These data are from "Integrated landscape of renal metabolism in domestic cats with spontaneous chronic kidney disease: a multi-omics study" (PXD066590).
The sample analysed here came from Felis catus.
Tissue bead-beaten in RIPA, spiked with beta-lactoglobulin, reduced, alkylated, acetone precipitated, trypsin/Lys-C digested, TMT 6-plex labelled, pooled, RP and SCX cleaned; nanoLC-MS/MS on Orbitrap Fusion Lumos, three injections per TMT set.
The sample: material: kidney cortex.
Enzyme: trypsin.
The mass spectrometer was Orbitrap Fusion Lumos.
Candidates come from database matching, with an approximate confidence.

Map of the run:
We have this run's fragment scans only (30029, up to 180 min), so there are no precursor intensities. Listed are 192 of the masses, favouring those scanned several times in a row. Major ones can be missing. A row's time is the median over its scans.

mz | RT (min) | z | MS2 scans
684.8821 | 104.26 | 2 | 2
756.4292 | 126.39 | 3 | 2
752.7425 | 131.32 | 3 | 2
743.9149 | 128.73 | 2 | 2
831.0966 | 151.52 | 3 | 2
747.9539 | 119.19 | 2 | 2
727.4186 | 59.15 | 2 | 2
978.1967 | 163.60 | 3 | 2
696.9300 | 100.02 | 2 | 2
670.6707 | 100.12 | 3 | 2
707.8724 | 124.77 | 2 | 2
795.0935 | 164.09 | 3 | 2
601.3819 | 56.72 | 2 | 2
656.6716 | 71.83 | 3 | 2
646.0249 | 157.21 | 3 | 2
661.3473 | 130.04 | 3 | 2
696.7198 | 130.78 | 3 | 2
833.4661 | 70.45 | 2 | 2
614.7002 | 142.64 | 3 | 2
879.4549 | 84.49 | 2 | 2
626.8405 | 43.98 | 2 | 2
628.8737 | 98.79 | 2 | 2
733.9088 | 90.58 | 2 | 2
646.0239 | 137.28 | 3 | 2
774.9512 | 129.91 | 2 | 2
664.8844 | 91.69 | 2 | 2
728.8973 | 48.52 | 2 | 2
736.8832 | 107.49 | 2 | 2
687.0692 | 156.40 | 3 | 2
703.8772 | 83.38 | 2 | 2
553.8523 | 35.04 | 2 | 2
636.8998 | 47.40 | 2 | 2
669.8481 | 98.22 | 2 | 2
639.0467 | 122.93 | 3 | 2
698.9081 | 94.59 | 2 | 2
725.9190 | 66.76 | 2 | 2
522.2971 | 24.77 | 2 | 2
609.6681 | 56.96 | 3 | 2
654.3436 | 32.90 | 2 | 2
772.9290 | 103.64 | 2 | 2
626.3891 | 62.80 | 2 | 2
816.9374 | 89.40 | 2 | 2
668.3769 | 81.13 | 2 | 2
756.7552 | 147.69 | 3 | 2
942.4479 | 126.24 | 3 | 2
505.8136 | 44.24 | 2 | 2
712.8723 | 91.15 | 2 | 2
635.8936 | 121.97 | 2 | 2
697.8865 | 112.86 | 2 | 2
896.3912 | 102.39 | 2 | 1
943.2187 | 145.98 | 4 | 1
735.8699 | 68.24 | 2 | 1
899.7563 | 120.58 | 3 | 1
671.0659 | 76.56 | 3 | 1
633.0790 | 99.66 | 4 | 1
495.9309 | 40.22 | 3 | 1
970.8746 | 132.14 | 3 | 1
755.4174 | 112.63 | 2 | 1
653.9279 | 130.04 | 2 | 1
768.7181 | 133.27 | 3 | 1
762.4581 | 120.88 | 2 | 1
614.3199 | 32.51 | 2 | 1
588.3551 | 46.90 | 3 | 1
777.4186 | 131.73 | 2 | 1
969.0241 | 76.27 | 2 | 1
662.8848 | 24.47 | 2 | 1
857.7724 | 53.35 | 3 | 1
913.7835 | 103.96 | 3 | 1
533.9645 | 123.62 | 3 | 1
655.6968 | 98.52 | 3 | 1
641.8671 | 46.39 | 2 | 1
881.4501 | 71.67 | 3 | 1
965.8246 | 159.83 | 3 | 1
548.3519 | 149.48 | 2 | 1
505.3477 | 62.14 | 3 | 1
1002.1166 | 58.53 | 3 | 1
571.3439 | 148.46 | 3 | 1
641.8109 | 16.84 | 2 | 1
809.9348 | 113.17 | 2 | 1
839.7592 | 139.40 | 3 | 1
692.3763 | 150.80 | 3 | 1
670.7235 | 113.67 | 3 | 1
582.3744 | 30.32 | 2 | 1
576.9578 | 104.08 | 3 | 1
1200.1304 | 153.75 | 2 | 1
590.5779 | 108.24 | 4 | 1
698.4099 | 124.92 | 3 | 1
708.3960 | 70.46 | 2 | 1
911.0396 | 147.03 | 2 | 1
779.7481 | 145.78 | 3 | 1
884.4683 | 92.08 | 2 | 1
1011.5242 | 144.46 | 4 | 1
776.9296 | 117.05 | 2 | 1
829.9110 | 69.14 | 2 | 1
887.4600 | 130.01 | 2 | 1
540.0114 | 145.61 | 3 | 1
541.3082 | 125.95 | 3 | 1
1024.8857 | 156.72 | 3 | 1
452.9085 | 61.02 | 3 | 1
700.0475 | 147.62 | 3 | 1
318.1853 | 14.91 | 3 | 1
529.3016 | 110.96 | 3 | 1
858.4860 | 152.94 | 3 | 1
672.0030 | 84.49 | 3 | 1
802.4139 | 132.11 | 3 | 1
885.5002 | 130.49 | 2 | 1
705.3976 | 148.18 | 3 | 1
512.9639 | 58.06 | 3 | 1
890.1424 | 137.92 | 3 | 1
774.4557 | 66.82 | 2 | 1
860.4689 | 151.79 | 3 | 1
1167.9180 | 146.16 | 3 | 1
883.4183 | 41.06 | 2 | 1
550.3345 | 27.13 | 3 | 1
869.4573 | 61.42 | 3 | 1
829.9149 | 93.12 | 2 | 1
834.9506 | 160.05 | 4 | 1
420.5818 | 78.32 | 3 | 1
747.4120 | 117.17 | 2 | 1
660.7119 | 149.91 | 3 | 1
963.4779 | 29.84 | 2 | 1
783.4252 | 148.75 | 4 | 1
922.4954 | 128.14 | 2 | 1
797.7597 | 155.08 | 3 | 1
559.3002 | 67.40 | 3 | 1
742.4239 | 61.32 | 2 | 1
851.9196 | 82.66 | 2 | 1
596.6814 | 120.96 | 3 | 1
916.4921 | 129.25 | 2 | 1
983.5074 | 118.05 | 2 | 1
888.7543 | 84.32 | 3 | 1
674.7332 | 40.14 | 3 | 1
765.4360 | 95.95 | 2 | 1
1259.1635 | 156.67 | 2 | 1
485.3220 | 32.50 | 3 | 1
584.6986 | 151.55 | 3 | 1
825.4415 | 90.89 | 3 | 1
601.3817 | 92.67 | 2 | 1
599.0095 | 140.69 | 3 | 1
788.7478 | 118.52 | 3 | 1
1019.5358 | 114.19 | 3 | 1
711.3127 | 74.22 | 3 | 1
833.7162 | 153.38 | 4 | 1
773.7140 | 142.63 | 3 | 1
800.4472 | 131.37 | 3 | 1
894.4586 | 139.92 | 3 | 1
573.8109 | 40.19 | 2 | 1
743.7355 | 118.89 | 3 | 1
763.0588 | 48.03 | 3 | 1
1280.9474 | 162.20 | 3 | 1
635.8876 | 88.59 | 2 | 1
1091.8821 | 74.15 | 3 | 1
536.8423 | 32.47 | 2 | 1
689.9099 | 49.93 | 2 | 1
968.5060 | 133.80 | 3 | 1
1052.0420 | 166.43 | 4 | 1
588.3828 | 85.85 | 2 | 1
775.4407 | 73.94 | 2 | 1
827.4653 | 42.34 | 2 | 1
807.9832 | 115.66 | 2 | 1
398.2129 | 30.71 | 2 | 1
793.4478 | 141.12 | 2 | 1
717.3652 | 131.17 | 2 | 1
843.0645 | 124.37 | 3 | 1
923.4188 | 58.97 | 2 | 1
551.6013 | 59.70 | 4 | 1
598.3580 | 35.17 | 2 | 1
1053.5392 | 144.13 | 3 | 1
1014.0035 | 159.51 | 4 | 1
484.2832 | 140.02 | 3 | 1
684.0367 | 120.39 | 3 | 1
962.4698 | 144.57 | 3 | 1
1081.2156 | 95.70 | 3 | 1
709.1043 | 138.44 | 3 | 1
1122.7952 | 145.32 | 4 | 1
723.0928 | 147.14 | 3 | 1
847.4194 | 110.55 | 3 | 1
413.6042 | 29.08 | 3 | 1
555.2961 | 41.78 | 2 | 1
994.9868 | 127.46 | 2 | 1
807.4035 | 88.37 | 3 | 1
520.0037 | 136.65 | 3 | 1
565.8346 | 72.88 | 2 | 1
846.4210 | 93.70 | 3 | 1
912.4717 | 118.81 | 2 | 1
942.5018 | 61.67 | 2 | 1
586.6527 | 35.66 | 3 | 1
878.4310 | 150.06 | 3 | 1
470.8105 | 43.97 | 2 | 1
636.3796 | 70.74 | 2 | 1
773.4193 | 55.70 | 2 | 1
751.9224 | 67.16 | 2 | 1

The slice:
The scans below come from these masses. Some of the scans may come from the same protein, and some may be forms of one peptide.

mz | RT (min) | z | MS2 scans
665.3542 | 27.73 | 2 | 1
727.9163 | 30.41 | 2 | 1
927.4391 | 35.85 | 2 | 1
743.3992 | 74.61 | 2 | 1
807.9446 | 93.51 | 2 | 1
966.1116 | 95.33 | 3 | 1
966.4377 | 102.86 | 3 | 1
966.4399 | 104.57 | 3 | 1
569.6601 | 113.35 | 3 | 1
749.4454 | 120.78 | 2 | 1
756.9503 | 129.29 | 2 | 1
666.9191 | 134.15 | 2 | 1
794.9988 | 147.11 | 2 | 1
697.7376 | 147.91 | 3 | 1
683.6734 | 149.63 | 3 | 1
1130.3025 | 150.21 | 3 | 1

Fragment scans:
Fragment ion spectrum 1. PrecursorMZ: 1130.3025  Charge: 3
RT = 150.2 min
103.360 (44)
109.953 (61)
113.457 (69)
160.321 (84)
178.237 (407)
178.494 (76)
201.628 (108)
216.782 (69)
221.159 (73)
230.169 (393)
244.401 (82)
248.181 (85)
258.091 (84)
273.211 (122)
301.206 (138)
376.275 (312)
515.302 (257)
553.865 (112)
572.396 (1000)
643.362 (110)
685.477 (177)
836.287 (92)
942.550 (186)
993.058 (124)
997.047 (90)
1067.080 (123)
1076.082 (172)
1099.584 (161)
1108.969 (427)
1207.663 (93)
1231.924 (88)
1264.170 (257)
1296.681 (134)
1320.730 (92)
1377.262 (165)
Matched peaks: no assignments
Match: none found

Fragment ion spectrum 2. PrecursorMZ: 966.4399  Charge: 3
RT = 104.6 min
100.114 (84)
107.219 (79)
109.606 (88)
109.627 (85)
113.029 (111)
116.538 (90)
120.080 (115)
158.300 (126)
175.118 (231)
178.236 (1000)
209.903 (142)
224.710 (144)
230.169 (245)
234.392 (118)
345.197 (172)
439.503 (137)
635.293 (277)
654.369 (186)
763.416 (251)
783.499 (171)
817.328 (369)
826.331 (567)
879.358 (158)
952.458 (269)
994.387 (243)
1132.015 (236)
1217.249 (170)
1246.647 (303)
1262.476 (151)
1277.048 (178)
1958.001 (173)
Matched peaks:
120.08	immonium F
175.12	y1
230.17	intact tag
345.20	b1
635.29	y5
763.42	b5
817.33	y13-H2O++
826.33	y13++
879.36	y7
952.46	b15++
994.39	y8
1132.02	b18++
1246.65	b10
1277.05	y22++
Match: [TMT6plex]-DLTGFPASLN[Deamidated]QREEDDEDC[Carbamidomethyl]VNSR, probability 90%
From: Alpha-2-macroglobulin (A2M, A0ABI7YCN6)

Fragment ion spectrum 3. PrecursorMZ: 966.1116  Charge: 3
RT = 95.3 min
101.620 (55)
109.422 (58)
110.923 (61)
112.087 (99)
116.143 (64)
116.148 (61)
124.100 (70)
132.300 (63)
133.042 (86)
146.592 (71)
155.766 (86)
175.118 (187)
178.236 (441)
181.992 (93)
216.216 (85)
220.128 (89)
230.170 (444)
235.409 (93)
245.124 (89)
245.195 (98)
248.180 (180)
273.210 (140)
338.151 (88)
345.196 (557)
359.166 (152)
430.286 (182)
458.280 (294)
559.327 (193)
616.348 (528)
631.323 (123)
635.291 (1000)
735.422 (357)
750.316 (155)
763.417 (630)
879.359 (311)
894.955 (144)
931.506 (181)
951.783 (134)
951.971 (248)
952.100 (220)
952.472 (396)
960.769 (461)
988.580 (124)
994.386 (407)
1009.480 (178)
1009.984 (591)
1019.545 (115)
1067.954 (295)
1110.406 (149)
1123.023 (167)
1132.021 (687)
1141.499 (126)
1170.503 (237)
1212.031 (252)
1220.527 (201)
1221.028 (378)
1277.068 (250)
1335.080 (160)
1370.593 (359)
Against scan 2, the neutral mass is about 0.98 Da lighter. Recurring here: that scan's b1, b5, y1, y5, y7 and y8. Shifted by that mass, divided by the ion's charge: that scan's b15++ to 951.97.
Matched peaks:
112.09	immonium R-NH3
133.04	immonium C(cam)
175.12	y1
230.17	intact tag
245.12	y2-NH3
345.20	b1
359.17	y3-NH3
430.29	a2
458.28	b2
559.33	b3
616.35	b4
635.29	y5
735.42	a5
750.32	y6
763.42	b5
879.36	y7
931.51	b7
951.97	b15++
952.47	b15++ M+1
994.39	y8
1009.48	b16++
Match: [TMT6plex]-DLTGFPASLNQREEDDEDC[Carbamidomethyl]VNSR, probability 99%
From: Alpha-2-macroglobulin (A2M, A0ABI7YCN6)

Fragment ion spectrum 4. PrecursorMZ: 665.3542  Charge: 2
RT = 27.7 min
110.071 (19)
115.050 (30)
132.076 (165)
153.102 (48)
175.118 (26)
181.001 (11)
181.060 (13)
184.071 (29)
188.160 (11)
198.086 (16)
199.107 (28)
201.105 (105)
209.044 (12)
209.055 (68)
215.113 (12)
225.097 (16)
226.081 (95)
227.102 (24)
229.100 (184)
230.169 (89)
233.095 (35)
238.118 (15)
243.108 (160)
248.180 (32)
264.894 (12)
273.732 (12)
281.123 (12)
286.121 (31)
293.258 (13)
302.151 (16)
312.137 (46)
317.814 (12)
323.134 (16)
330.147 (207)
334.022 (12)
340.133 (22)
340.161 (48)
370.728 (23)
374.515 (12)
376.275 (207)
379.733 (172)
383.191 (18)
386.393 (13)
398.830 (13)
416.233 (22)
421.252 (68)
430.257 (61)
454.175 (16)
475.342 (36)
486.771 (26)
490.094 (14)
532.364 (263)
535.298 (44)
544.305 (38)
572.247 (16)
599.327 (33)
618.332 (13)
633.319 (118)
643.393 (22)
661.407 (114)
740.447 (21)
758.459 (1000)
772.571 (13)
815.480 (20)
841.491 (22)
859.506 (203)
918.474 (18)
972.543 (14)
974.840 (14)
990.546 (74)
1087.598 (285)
Matched peaks:
199.11	internal TP
201.11	internal PM-CO
215.11	a2
225.10	b2-H2O
226.08	b2-NH3
227.10	internal PE
229.10	internal PM
230.17	intact tag
233.10	internal MT
243.11	b2
312.14	internal PMT-H2O
323.13	b3-NH3
330.15	internal PMT
340.16	b3
370.73	y5-H2O++
376.28	y1
379.73	y5++
383.19	internal PEGV
421.25	y6-H2O++
430.26	y6++
454.18	b4-NH3
475.34	y2
486.77	y7-H2O++
532.36	y3
535.30	y8-H2O++
544.31	y8++
572.25	b5
599.33	y9-H2O++
643.39	y4-H2O
661.41	y4
740.45	y5-H2O
758.46	y5
841.49	y6-H2O
859.51	y6
972.54	y7-H2O
990.55	y7
1087.60	y8
Match: NQPMTPEGVK[TMT6plex], probability 99%
From: Ketoreductase domain-containing protein (HSD17B4, A0ABI7YJ45)

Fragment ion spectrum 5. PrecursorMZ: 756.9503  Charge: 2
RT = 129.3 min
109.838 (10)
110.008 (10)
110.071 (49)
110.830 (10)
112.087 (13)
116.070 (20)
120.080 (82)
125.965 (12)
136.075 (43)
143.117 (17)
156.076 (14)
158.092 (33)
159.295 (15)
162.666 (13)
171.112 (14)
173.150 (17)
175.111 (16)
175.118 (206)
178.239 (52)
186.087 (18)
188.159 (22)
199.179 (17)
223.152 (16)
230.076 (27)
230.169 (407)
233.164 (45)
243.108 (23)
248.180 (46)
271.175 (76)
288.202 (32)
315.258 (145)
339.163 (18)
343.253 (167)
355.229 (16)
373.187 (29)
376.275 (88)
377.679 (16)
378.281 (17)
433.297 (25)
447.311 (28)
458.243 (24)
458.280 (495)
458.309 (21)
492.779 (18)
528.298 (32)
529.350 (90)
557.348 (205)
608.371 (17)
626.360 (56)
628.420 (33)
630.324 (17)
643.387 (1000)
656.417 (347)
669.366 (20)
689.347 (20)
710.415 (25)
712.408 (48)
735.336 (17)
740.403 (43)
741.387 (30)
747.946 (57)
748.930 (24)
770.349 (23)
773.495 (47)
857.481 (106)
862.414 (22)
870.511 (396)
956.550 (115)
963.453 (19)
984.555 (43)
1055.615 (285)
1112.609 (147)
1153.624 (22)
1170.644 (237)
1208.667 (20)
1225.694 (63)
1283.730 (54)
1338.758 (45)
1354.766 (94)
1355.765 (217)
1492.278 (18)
Matched peaks:
112.09	immonium R-NH3
143.12	internal GI-CO
158.09	y1-NH3
171.11	internal GI
175.12	y1
186.09	internal NA
230.08	internal N[Deamidated]N
230.17	intact tag
243.11	internal NAG
271.18	y2-NH3
288.20	y2
315.26	a1
343.25	b1
458.28	b2
458.31	y4
529.35	y5
557.35	b3
626.36	y6-NH3
628.42	a4
643.39	y6
656.42	b4
741.39	y7-NH3
747.95	prec-H2O++
857.48	y8
870.51	b6
956.55	y9
984.56	b7
1055.62	y10
1112.61	b9
1153.62	y11-NH3
1170.64	y11
1208.67	b10-NH3
1225.69	b10
Match: [TMT6plex]-IDVVVN[Deamidated]NAGILR, probability 99%
From: Ketoreductase domain-containing protein (HSD17B4, A0ABI7YJ45)

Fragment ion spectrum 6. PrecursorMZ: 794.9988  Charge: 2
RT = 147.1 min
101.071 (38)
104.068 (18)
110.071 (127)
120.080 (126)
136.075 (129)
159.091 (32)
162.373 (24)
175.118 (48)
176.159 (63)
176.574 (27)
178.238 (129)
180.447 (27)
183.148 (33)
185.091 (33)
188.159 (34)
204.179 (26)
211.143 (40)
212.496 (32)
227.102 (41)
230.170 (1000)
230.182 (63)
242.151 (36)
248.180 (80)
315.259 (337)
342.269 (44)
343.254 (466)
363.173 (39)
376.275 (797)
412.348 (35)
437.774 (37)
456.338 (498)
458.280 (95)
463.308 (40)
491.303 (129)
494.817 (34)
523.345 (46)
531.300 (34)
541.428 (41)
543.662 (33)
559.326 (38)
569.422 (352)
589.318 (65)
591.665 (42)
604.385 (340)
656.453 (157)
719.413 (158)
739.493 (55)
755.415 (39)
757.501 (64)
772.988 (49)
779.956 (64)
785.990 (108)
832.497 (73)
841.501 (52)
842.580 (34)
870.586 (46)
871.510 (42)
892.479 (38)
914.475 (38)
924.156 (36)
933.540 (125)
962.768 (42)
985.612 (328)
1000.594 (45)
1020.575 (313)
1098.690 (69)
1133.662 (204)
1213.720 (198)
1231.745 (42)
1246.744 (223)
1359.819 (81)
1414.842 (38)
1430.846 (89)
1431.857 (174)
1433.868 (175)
Matched peaks:
230.17	intact tag
315.26	a1
343.25	b1
376.28	y1
456.34	b2
491.30	y2
541.43	a3
569.42	b3
604.39	y3
656.45	b4
719.41	y4
739.49	b5-H2O
757.50	b5
785.99	prec-H2O++
832.50	y5
870.59	b6
933.54	y6
985.61	b7
1020.58	y7
1098.69	b8
1133.66	y8
1213.72	b9
1246.74	y9
Match: [TMT6plex]-ILLSTLDLDK[TMT6plex], probability 99%
From: Ubiquinone biosynthesis protein COQ4 homolog, mitochondrial (COQ4, A0ABI7YQB4)

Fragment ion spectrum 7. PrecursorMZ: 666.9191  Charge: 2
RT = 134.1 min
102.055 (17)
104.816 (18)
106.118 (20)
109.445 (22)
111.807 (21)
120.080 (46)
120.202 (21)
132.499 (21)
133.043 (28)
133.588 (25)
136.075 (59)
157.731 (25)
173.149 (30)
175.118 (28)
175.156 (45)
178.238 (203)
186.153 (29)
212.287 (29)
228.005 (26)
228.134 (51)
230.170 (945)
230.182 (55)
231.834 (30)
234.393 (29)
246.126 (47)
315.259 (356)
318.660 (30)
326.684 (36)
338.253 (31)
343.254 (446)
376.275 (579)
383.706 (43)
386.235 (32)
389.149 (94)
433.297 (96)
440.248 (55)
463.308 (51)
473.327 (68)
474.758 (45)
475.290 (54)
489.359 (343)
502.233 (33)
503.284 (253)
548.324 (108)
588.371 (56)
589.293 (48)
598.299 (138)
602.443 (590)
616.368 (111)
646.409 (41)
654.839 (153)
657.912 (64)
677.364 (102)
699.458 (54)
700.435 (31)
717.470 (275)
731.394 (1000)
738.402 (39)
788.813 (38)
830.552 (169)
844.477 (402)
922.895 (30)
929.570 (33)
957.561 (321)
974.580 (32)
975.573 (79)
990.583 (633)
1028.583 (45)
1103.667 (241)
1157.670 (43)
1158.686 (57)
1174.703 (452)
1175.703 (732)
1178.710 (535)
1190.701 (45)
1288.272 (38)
Matched peaks:
133.04	immonium C(cam)
230.17	intact tag
315.26	a1
343.25	b1
376.28	y1
389.15	internal C[Carbamidomethyl]LD
475.29	a2
489.36	y2
502.23	internal C[Carbamidomethyl]LDI
503.28	b2
588.37	a3
602.44	y3
616.37	b3
657.91	prec-H2O++
699.46	y4-H2O
717.47	y4
731.39	b4
830.55	y5
844.48	b5
929.57	a6
957.56	b6
990.58	y6
Match: [TMT6plex]-IC[Carbamidomethyl]LDILK[TMT6plex], probability 90%; else [TMT6plex]-LC[Carbamidomethyl]LDLLK[TMT6plex], probability 10%
From: Ubiquitin conjugating enzyme E2 N (UBE2N, A0ABI7ZMK5)

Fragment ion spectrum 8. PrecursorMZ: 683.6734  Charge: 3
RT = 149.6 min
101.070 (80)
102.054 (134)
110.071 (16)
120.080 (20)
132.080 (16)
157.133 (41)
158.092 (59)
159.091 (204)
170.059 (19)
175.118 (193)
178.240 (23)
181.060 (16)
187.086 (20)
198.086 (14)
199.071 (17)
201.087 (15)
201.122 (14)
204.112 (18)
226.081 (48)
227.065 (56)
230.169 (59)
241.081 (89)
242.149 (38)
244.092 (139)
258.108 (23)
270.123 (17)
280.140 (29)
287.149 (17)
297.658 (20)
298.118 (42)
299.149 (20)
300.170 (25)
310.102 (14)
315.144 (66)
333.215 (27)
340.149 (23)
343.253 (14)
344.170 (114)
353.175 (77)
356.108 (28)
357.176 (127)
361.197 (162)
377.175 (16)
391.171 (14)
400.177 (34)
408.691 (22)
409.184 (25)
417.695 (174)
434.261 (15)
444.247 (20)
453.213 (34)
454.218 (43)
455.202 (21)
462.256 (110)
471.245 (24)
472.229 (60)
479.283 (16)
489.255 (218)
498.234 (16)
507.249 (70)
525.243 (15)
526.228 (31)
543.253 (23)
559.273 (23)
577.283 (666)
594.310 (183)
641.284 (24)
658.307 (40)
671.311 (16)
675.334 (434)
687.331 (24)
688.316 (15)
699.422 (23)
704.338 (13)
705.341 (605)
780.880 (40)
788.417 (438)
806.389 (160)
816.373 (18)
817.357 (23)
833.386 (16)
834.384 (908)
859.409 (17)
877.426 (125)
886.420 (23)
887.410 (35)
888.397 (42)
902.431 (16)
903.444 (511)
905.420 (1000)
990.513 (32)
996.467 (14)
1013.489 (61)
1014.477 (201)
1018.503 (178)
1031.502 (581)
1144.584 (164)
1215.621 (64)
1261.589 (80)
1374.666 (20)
Matched peaks:
101.07	immonium Q
102.05	immonium E
158.09	y1-NH3
159.09	immonium W
175.12	y1
201.09	internal EA
230.17	intact tag
242.15	internal IQ
244.09	internal DQ
258.11	internal QE
287.15	internal WQ-CO
300.17	internal LW
315.14	internal WQ
333.22	a1
344.17	y2-NH3
357.18	internal IQD
361.20	y2
434.26	a2
444.25	b2-H2O
462.26	b2
471.25	y3-H2O
472.23	y3-NH3
489.26	y3
507.25	y7-H2O++
543.25	internal QDLW
559.27	b3-H2O
577.28	b3
658.31	y4-NH3
675.33	y4
687.33	b4-H2O
688.32	b4-NH3
705.34	b4
788.42	y5
806.39	a5
816.37	b5-H2O
817.36	b5-NH3
834.38	b5
877.43	a6
886.42	y6-NH3
887.41	b6-H2O
888.40	b6-NH3
903.44	y6
905.42	b6
990.51	a7
1013.49	y7-H2O
1014.48	y7-NH3
1018.50	b7
1031.50	y7
1144.58	y8
1215.62	y9
1261.59	b9
1374.67	b10
Match: [TMT6plex]-MTDQEAIQDLWQWR, probability 99%
From: Nucleophosmin (NPM1, A0ABI7YEU4)

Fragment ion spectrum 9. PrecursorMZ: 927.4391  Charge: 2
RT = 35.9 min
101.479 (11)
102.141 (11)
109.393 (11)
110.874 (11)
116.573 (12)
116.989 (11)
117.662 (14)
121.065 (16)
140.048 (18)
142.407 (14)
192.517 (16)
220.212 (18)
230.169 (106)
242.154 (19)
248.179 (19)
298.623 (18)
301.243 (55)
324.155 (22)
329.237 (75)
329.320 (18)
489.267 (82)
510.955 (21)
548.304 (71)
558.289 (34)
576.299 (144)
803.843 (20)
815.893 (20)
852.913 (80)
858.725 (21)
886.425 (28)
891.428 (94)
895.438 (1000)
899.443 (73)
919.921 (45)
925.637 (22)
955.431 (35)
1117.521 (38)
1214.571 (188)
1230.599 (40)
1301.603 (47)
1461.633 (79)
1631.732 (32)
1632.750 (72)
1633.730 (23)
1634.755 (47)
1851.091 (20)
Matched peaks:
230.17	intact tag
301.24	a1
324.16	internal PPE
329.24	b1
489.27	b2
548.30	a3
558.29	b3-H2O
576.30	b3
891.43	y8-CH4SO
895.44	prec-CH4SO++
899.44	b6
955.43	y8
1117.52	y10-CH4SO
1214.57	y11-CH4SO
1230.60	b9
1301.60	y12-CH4SO
1461.63	y13-CH4SO
Match: [TMT6plex]-VC[Carbamidomethyl]SPPEPYAM[Oxidation]QSSR, probability 90%
From: Alpha-2-macroglobulin (A2M, A0ABI7YCN6)

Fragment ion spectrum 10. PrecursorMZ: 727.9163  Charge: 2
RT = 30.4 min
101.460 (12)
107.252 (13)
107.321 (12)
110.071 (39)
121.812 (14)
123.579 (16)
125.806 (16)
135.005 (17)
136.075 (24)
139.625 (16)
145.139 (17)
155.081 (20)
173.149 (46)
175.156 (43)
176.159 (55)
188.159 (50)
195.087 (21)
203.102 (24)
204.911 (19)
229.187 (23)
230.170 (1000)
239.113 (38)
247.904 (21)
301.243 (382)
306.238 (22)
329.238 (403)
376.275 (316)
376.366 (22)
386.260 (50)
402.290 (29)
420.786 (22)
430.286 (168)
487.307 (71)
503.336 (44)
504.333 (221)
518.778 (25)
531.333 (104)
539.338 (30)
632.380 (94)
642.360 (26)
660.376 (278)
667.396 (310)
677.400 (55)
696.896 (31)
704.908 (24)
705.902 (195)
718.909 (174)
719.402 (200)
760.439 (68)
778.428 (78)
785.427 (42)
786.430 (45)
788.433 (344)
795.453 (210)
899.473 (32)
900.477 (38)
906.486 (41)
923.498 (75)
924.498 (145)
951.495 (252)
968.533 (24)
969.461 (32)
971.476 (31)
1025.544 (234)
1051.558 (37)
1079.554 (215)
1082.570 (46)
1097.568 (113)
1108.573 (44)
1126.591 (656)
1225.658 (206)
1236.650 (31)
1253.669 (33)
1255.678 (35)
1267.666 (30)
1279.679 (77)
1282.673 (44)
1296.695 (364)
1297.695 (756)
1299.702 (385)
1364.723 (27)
Matched peaks:
136.08	immonium Y
203.10	internal TT
230.17	intact tag
301.24	a1
329.24	b1
376.28	y1
402.29	a2
430.29	b2
487.31	y2-NH3
503.34	a3
504.33	y2
531.33	b3
632.38	a4
642.36	b4-H2O
660.38	b4
667.40	y3
718.91	prec-H2O++
719.40	prec-NH3++
760.44	a5
778.43	y4-NH3
788.43	b5
795.45	y4
906.49	y5-H2O
923.50	a6
924.50	y5
951.50	b6
1025.54	y6
1051.56	a7
1079.55	b7
1108.57	y7-H2O
1126.59	y7
Match: [TMT6plex]-VTTEQYQK[TMT6plex], probability 99%
From: Coiled-coil-helix-coiled-coil-helix domain containing 3 (CHCHD3, A0ABI7WKS1)

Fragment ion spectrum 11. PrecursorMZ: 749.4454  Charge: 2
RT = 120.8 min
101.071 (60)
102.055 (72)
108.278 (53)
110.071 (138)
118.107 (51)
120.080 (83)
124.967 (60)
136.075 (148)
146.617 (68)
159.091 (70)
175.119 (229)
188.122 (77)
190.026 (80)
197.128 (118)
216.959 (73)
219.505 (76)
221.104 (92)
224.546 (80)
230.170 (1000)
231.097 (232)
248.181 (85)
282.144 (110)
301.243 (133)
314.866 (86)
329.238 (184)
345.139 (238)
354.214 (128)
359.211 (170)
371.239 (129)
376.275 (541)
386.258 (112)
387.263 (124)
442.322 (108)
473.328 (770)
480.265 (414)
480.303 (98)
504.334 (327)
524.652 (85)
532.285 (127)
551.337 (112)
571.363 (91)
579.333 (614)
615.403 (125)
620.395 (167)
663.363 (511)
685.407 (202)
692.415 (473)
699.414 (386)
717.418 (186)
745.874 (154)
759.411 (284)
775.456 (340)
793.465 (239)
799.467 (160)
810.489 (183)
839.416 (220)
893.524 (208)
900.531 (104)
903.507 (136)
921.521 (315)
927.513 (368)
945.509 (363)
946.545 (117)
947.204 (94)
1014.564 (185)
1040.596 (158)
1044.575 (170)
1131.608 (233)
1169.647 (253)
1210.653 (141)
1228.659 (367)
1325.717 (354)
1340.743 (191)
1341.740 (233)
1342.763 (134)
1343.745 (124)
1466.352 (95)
Matched peaks:
102.06	immonium E
175.12	y1
230.17	intact tag
301.24	a1
329.24	b1
354.21	y3-NH3
371.24	y3
442.32	b2
571.36	b3
699.41	y6
799.47	b5
1014.56	b7
1169.65	y10
Match: [TMT6plex]-VIELDTNIPVR, probability 99%
From: Vacuolar protein sorting 13 homolog A (VPS13A, A0ABI7YWS2)

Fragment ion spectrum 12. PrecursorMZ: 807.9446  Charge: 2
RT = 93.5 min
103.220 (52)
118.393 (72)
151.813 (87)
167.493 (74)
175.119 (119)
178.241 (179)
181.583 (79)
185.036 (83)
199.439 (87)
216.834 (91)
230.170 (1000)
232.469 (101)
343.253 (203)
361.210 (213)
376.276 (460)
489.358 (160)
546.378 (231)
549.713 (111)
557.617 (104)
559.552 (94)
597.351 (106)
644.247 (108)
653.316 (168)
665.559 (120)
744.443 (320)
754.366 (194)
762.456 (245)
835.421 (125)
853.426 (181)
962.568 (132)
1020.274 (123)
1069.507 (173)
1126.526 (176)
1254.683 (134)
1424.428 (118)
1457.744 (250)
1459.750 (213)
Matched peaks:
230.17	intact tag
361.21	b1
376.28	y1
489.36	y2
546.38	y3
653.32	b3
744.44	y5-H2O
754.37	b4
762.46	y5
835.42	b5-H2O
853.43	b5
962.57	y7
1069.51	b7
1126.53	b8
1254.68	y9
Match: [TMT6plex]-MYETVSEGLK[TMT6plex], probability 99%
From: Glycosyl transferase CAP10 domain-containing protein (POGLUT3, A0ABI7XIP8)

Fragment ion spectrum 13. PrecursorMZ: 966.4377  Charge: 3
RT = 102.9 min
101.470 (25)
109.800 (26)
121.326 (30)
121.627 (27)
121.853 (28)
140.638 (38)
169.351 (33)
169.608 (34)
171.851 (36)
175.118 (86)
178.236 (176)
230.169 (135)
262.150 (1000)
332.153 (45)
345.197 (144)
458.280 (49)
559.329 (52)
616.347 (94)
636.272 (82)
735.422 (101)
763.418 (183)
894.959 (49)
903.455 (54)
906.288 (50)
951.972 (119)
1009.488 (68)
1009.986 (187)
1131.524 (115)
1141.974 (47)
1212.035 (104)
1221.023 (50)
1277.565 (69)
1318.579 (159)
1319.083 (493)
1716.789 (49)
Matched peaks:
175.12	y1
230.17	intact tag
262.15	y2
345.20	b1
458.28	b2
559.33	b3
616.35	b4
636.27	y5
735.42	a5
763.42	b5
951.97	b15++
1009.49	b16++
1131.52	b18++
1318.58	b21++
Match: [TMT6plex]-DLTGFPASLNQREEDDEDC[Carbamidomethyl]VN[Deamidated]SR, probability 40%; else anything else, probability 60%
From: Alpha-2-macroglobulin (A2M, A0ABI7YCN6), if the peptide is right

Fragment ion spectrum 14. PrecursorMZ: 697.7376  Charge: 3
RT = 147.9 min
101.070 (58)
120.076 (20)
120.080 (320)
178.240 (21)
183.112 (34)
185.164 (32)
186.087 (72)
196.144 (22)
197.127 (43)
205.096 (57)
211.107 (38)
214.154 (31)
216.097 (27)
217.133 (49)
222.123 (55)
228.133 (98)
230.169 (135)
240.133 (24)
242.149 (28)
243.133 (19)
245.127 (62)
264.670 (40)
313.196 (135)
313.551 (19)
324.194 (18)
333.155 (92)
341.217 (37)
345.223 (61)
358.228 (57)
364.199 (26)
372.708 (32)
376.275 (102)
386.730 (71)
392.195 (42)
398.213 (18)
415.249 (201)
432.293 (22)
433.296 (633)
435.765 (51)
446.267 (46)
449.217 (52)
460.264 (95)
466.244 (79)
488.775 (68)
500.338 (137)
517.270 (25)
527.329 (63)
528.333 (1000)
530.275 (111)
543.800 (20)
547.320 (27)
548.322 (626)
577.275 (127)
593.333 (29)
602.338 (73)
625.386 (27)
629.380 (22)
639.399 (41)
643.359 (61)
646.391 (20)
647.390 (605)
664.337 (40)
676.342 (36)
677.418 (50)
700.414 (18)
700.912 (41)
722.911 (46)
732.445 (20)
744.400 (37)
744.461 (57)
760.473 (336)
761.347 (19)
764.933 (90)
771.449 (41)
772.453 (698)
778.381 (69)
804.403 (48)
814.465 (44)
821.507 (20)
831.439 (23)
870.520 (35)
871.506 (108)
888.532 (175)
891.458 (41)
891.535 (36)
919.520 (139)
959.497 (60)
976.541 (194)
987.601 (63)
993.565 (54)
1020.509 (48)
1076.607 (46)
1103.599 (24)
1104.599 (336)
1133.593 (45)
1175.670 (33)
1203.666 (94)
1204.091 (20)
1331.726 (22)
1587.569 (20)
Matched peaks:
101.07	immonium Q
120.08	immonium F
186.09	internal GQ
205.10	internal FG
214.15	internal QL-CO
217.13	internal PF-CO
228.13	internal QV
230.17	intact tag
242.15	internal QL
245.13	internal PF
333.16	internal FGQ
341.22	internal VQL
358.23	b1
376.28	y1
392.20	internal PFF
415.25	b2
433.30	y2
435.77	y6-H2O++
449.22	internal PFFG
500.34	a3
528.33	b3
548.32	y3
577.28	internal PFFGQ
625.39	b4
629.38	y4-H2O
647.39	y4
676.34	internal PFFGQV
744.46	a5
760.47	y5
772.45	b5
870.52	y6-H2O
871.51	y6-NH3
888.53	y6
919.52	b6
976.54	b7
987.60	y7
1076.61	a8
1104.60	b8
1175.67	a9
1203.67	b9
1331.73	b10
Match: [TMT6plex]-QGIPFFGQVQLVDGK[TMT6plex], probability 99%
From: Alpha-2-macroglobulin (A2M, A0ABI7YCN6)

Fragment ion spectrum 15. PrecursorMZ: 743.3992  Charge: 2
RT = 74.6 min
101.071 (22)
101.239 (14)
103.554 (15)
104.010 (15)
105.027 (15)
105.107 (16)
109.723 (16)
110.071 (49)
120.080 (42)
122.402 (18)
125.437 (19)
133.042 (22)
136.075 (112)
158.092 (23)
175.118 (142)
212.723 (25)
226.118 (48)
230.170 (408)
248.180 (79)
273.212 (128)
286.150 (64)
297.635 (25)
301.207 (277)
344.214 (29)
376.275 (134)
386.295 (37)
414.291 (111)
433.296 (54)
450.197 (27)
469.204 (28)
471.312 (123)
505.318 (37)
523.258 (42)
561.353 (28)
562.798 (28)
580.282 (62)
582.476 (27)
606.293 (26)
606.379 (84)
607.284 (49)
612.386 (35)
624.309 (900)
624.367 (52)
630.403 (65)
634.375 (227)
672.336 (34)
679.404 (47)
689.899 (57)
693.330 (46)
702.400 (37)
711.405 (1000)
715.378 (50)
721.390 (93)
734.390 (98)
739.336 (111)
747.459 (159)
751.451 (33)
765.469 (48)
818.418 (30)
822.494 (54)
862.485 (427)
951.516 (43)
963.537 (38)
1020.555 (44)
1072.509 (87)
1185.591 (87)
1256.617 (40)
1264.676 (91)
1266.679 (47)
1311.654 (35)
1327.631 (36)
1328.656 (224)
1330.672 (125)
Matched peaks:
101.07	immonium Q
136.08	immonium Y
158.09	y1-NH3
175.12	y1
230.17	intact tag
273.21	a1
286.15	y2-NH3
301.21	b1
386.30	a2
414.29	b2
450.20	internal TGYQ
471.31	b3
523.26	y4
606.29	y5-H2O
606.38	a4
607.28	y5-NH3
624.31	y5
634.38	b4
734.39	prec-H2O++
739.34	y6
747.46	b5
862.49	b6
963.54	b7
1020.56	b8
1072.51	y9
1185.59	y10
Match: [TMT6plex]-AIGYLN[Deamidated]TGYQR, probability 99%
From: Alpha-2-macroglobulin (A2M, A0ABI7YCN6)

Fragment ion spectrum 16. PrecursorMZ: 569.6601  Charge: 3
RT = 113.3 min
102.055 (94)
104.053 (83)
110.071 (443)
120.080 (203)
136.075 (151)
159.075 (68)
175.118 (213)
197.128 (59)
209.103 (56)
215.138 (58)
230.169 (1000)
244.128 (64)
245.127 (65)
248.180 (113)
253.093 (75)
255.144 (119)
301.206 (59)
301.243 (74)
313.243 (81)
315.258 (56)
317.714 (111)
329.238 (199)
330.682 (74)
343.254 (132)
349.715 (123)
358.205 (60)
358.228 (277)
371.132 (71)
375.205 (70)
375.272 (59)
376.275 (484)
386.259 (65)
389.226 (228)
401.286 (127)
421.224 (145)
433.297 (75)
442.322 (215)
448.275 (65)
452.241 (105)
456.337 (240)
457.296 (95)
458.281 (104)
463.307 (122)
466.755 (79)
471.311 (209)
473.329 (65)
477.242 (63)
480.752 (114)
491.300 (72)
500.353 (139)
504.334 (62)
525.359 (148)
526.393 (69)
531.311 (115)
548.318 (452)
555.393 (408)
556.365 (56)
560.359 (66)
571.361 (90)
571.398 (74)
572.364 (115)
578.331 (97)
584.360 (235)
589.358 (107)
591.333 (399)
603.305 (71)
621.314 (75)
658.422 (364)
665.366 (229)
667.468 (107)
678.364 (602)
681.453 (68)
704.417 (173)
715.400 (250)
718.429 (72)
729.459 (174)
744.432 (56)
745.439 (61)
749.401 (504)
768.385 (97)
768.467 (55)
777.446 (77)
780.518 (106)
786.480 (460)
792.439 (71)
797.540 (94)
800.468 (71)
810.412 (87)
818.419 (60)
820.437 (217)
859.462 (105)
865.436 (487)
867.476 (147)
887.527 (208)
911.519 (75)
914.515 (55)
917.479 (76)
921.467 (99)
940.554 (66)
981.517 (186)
Matched peaks:
102.06	immonium E
120.08	immonium F
175.12	y1
230.17	intact tag
244.13	internal AAT
301.21	b1
401.29	y3
448.28	b2
500.35	y4
531.31	b3-H2O
658.42	y6
678.36	b4
729.46	y7
749.40	b5
768.47	y8-H2O
786.48	y8
792.44	a6
820.44	b6
887.53	y9
940.55	y10-H2O
Match: [TMT6plex]-AFTEAATGASAVIIR, probability 99%
From: Vacuolar protein sorting 13 homolog A (VPS13A, A0ABI7YWS2)

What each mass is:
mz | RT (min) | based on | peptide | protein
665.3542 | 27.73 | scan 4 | NQPMTPEGVK[TMT6plex] | HSD17B4
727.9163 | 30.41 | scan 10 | [TMT6plex]-VTTEQYQK[TMT6plex] | CHCHD3
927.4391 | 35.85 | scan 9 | [TMT6plex]-VC[Carbamidomethyl]SPPEPYAM[Oxidation]QSSR | A2M
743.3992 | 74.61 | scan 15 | [TMT6plex]-AIGYLN[Deamidated]TGYQR | A2M
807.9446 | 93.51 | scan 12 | [TMT6plex]-MYETVSEGLK[TMT6plex] | POGLUT3
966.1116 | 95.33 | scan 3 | [TMT6plex]-DLTGFPASLNQREEDDEDC[Carbamidomethyl]VNSR | A2M
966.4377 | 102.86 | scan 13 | [TMT6plex]-DLTGFPASLNQREEDDEDC[Carbamidomethyl]VN[Deamidated]SR (only a guess) | A2M, if the peptide is right
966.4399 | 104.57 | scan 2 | [TMT6plex]-DLTGFPASLN[Deamidated]QREEDDEDC[Carbamidomethyl]VNSR | A2M
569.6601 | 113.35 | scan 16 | [TMT6plex]-AFTEAATGASAVIIR | VPS13A
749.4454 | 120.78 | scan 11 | [TMT6plex]-VIELDTNIPVR | VPS13A
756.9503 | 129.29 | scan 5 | [TMT6plex]-IDVVVN[Deamidated]NAGILR | HSD17B4
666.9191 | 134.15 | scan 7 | [TMT6plex]-IC[Carbamidomethyl]LDILK[TMT6plex] | UBE2N
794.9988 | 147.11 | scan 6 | [TMT6plex]-ILLSTLDLDK[TMT6plex] | COQ4
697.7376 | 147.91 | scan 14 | [TMT6plex]-QGIPFFGQVQLVDGK[TMT6plex] | A2M
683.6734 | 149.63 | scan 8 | [TMT6plex]-MTDQEAIQDLWQWR | NPM1
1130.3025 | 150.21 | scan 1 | unassigned | -

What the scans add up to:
- Scans 2, 3, 9, 14 and 15: 4 peptides of Alpha-2-macroglobulin (A2M, A0ABI7YCN6). These scans cover residues 350-364, 615-637, 679-692 and 994-1004 of its 1464 residues. Scan 13 may belong here too.
- Scans 4 and 5: 2 peptides of Ketoreductase domain-containing protein (HSD17B4, A0ABI7YJ45). These scans cover residues 93-104 and 261-270 of its 712 residues.
- Scans 11 and 16: 2 peptides of Vacuolar protein sorting 13 homolog A (VPS13A, A0ABI7YWS2). These scans cover residues 1888-1902 and 2623-2633 of its 3204 residues.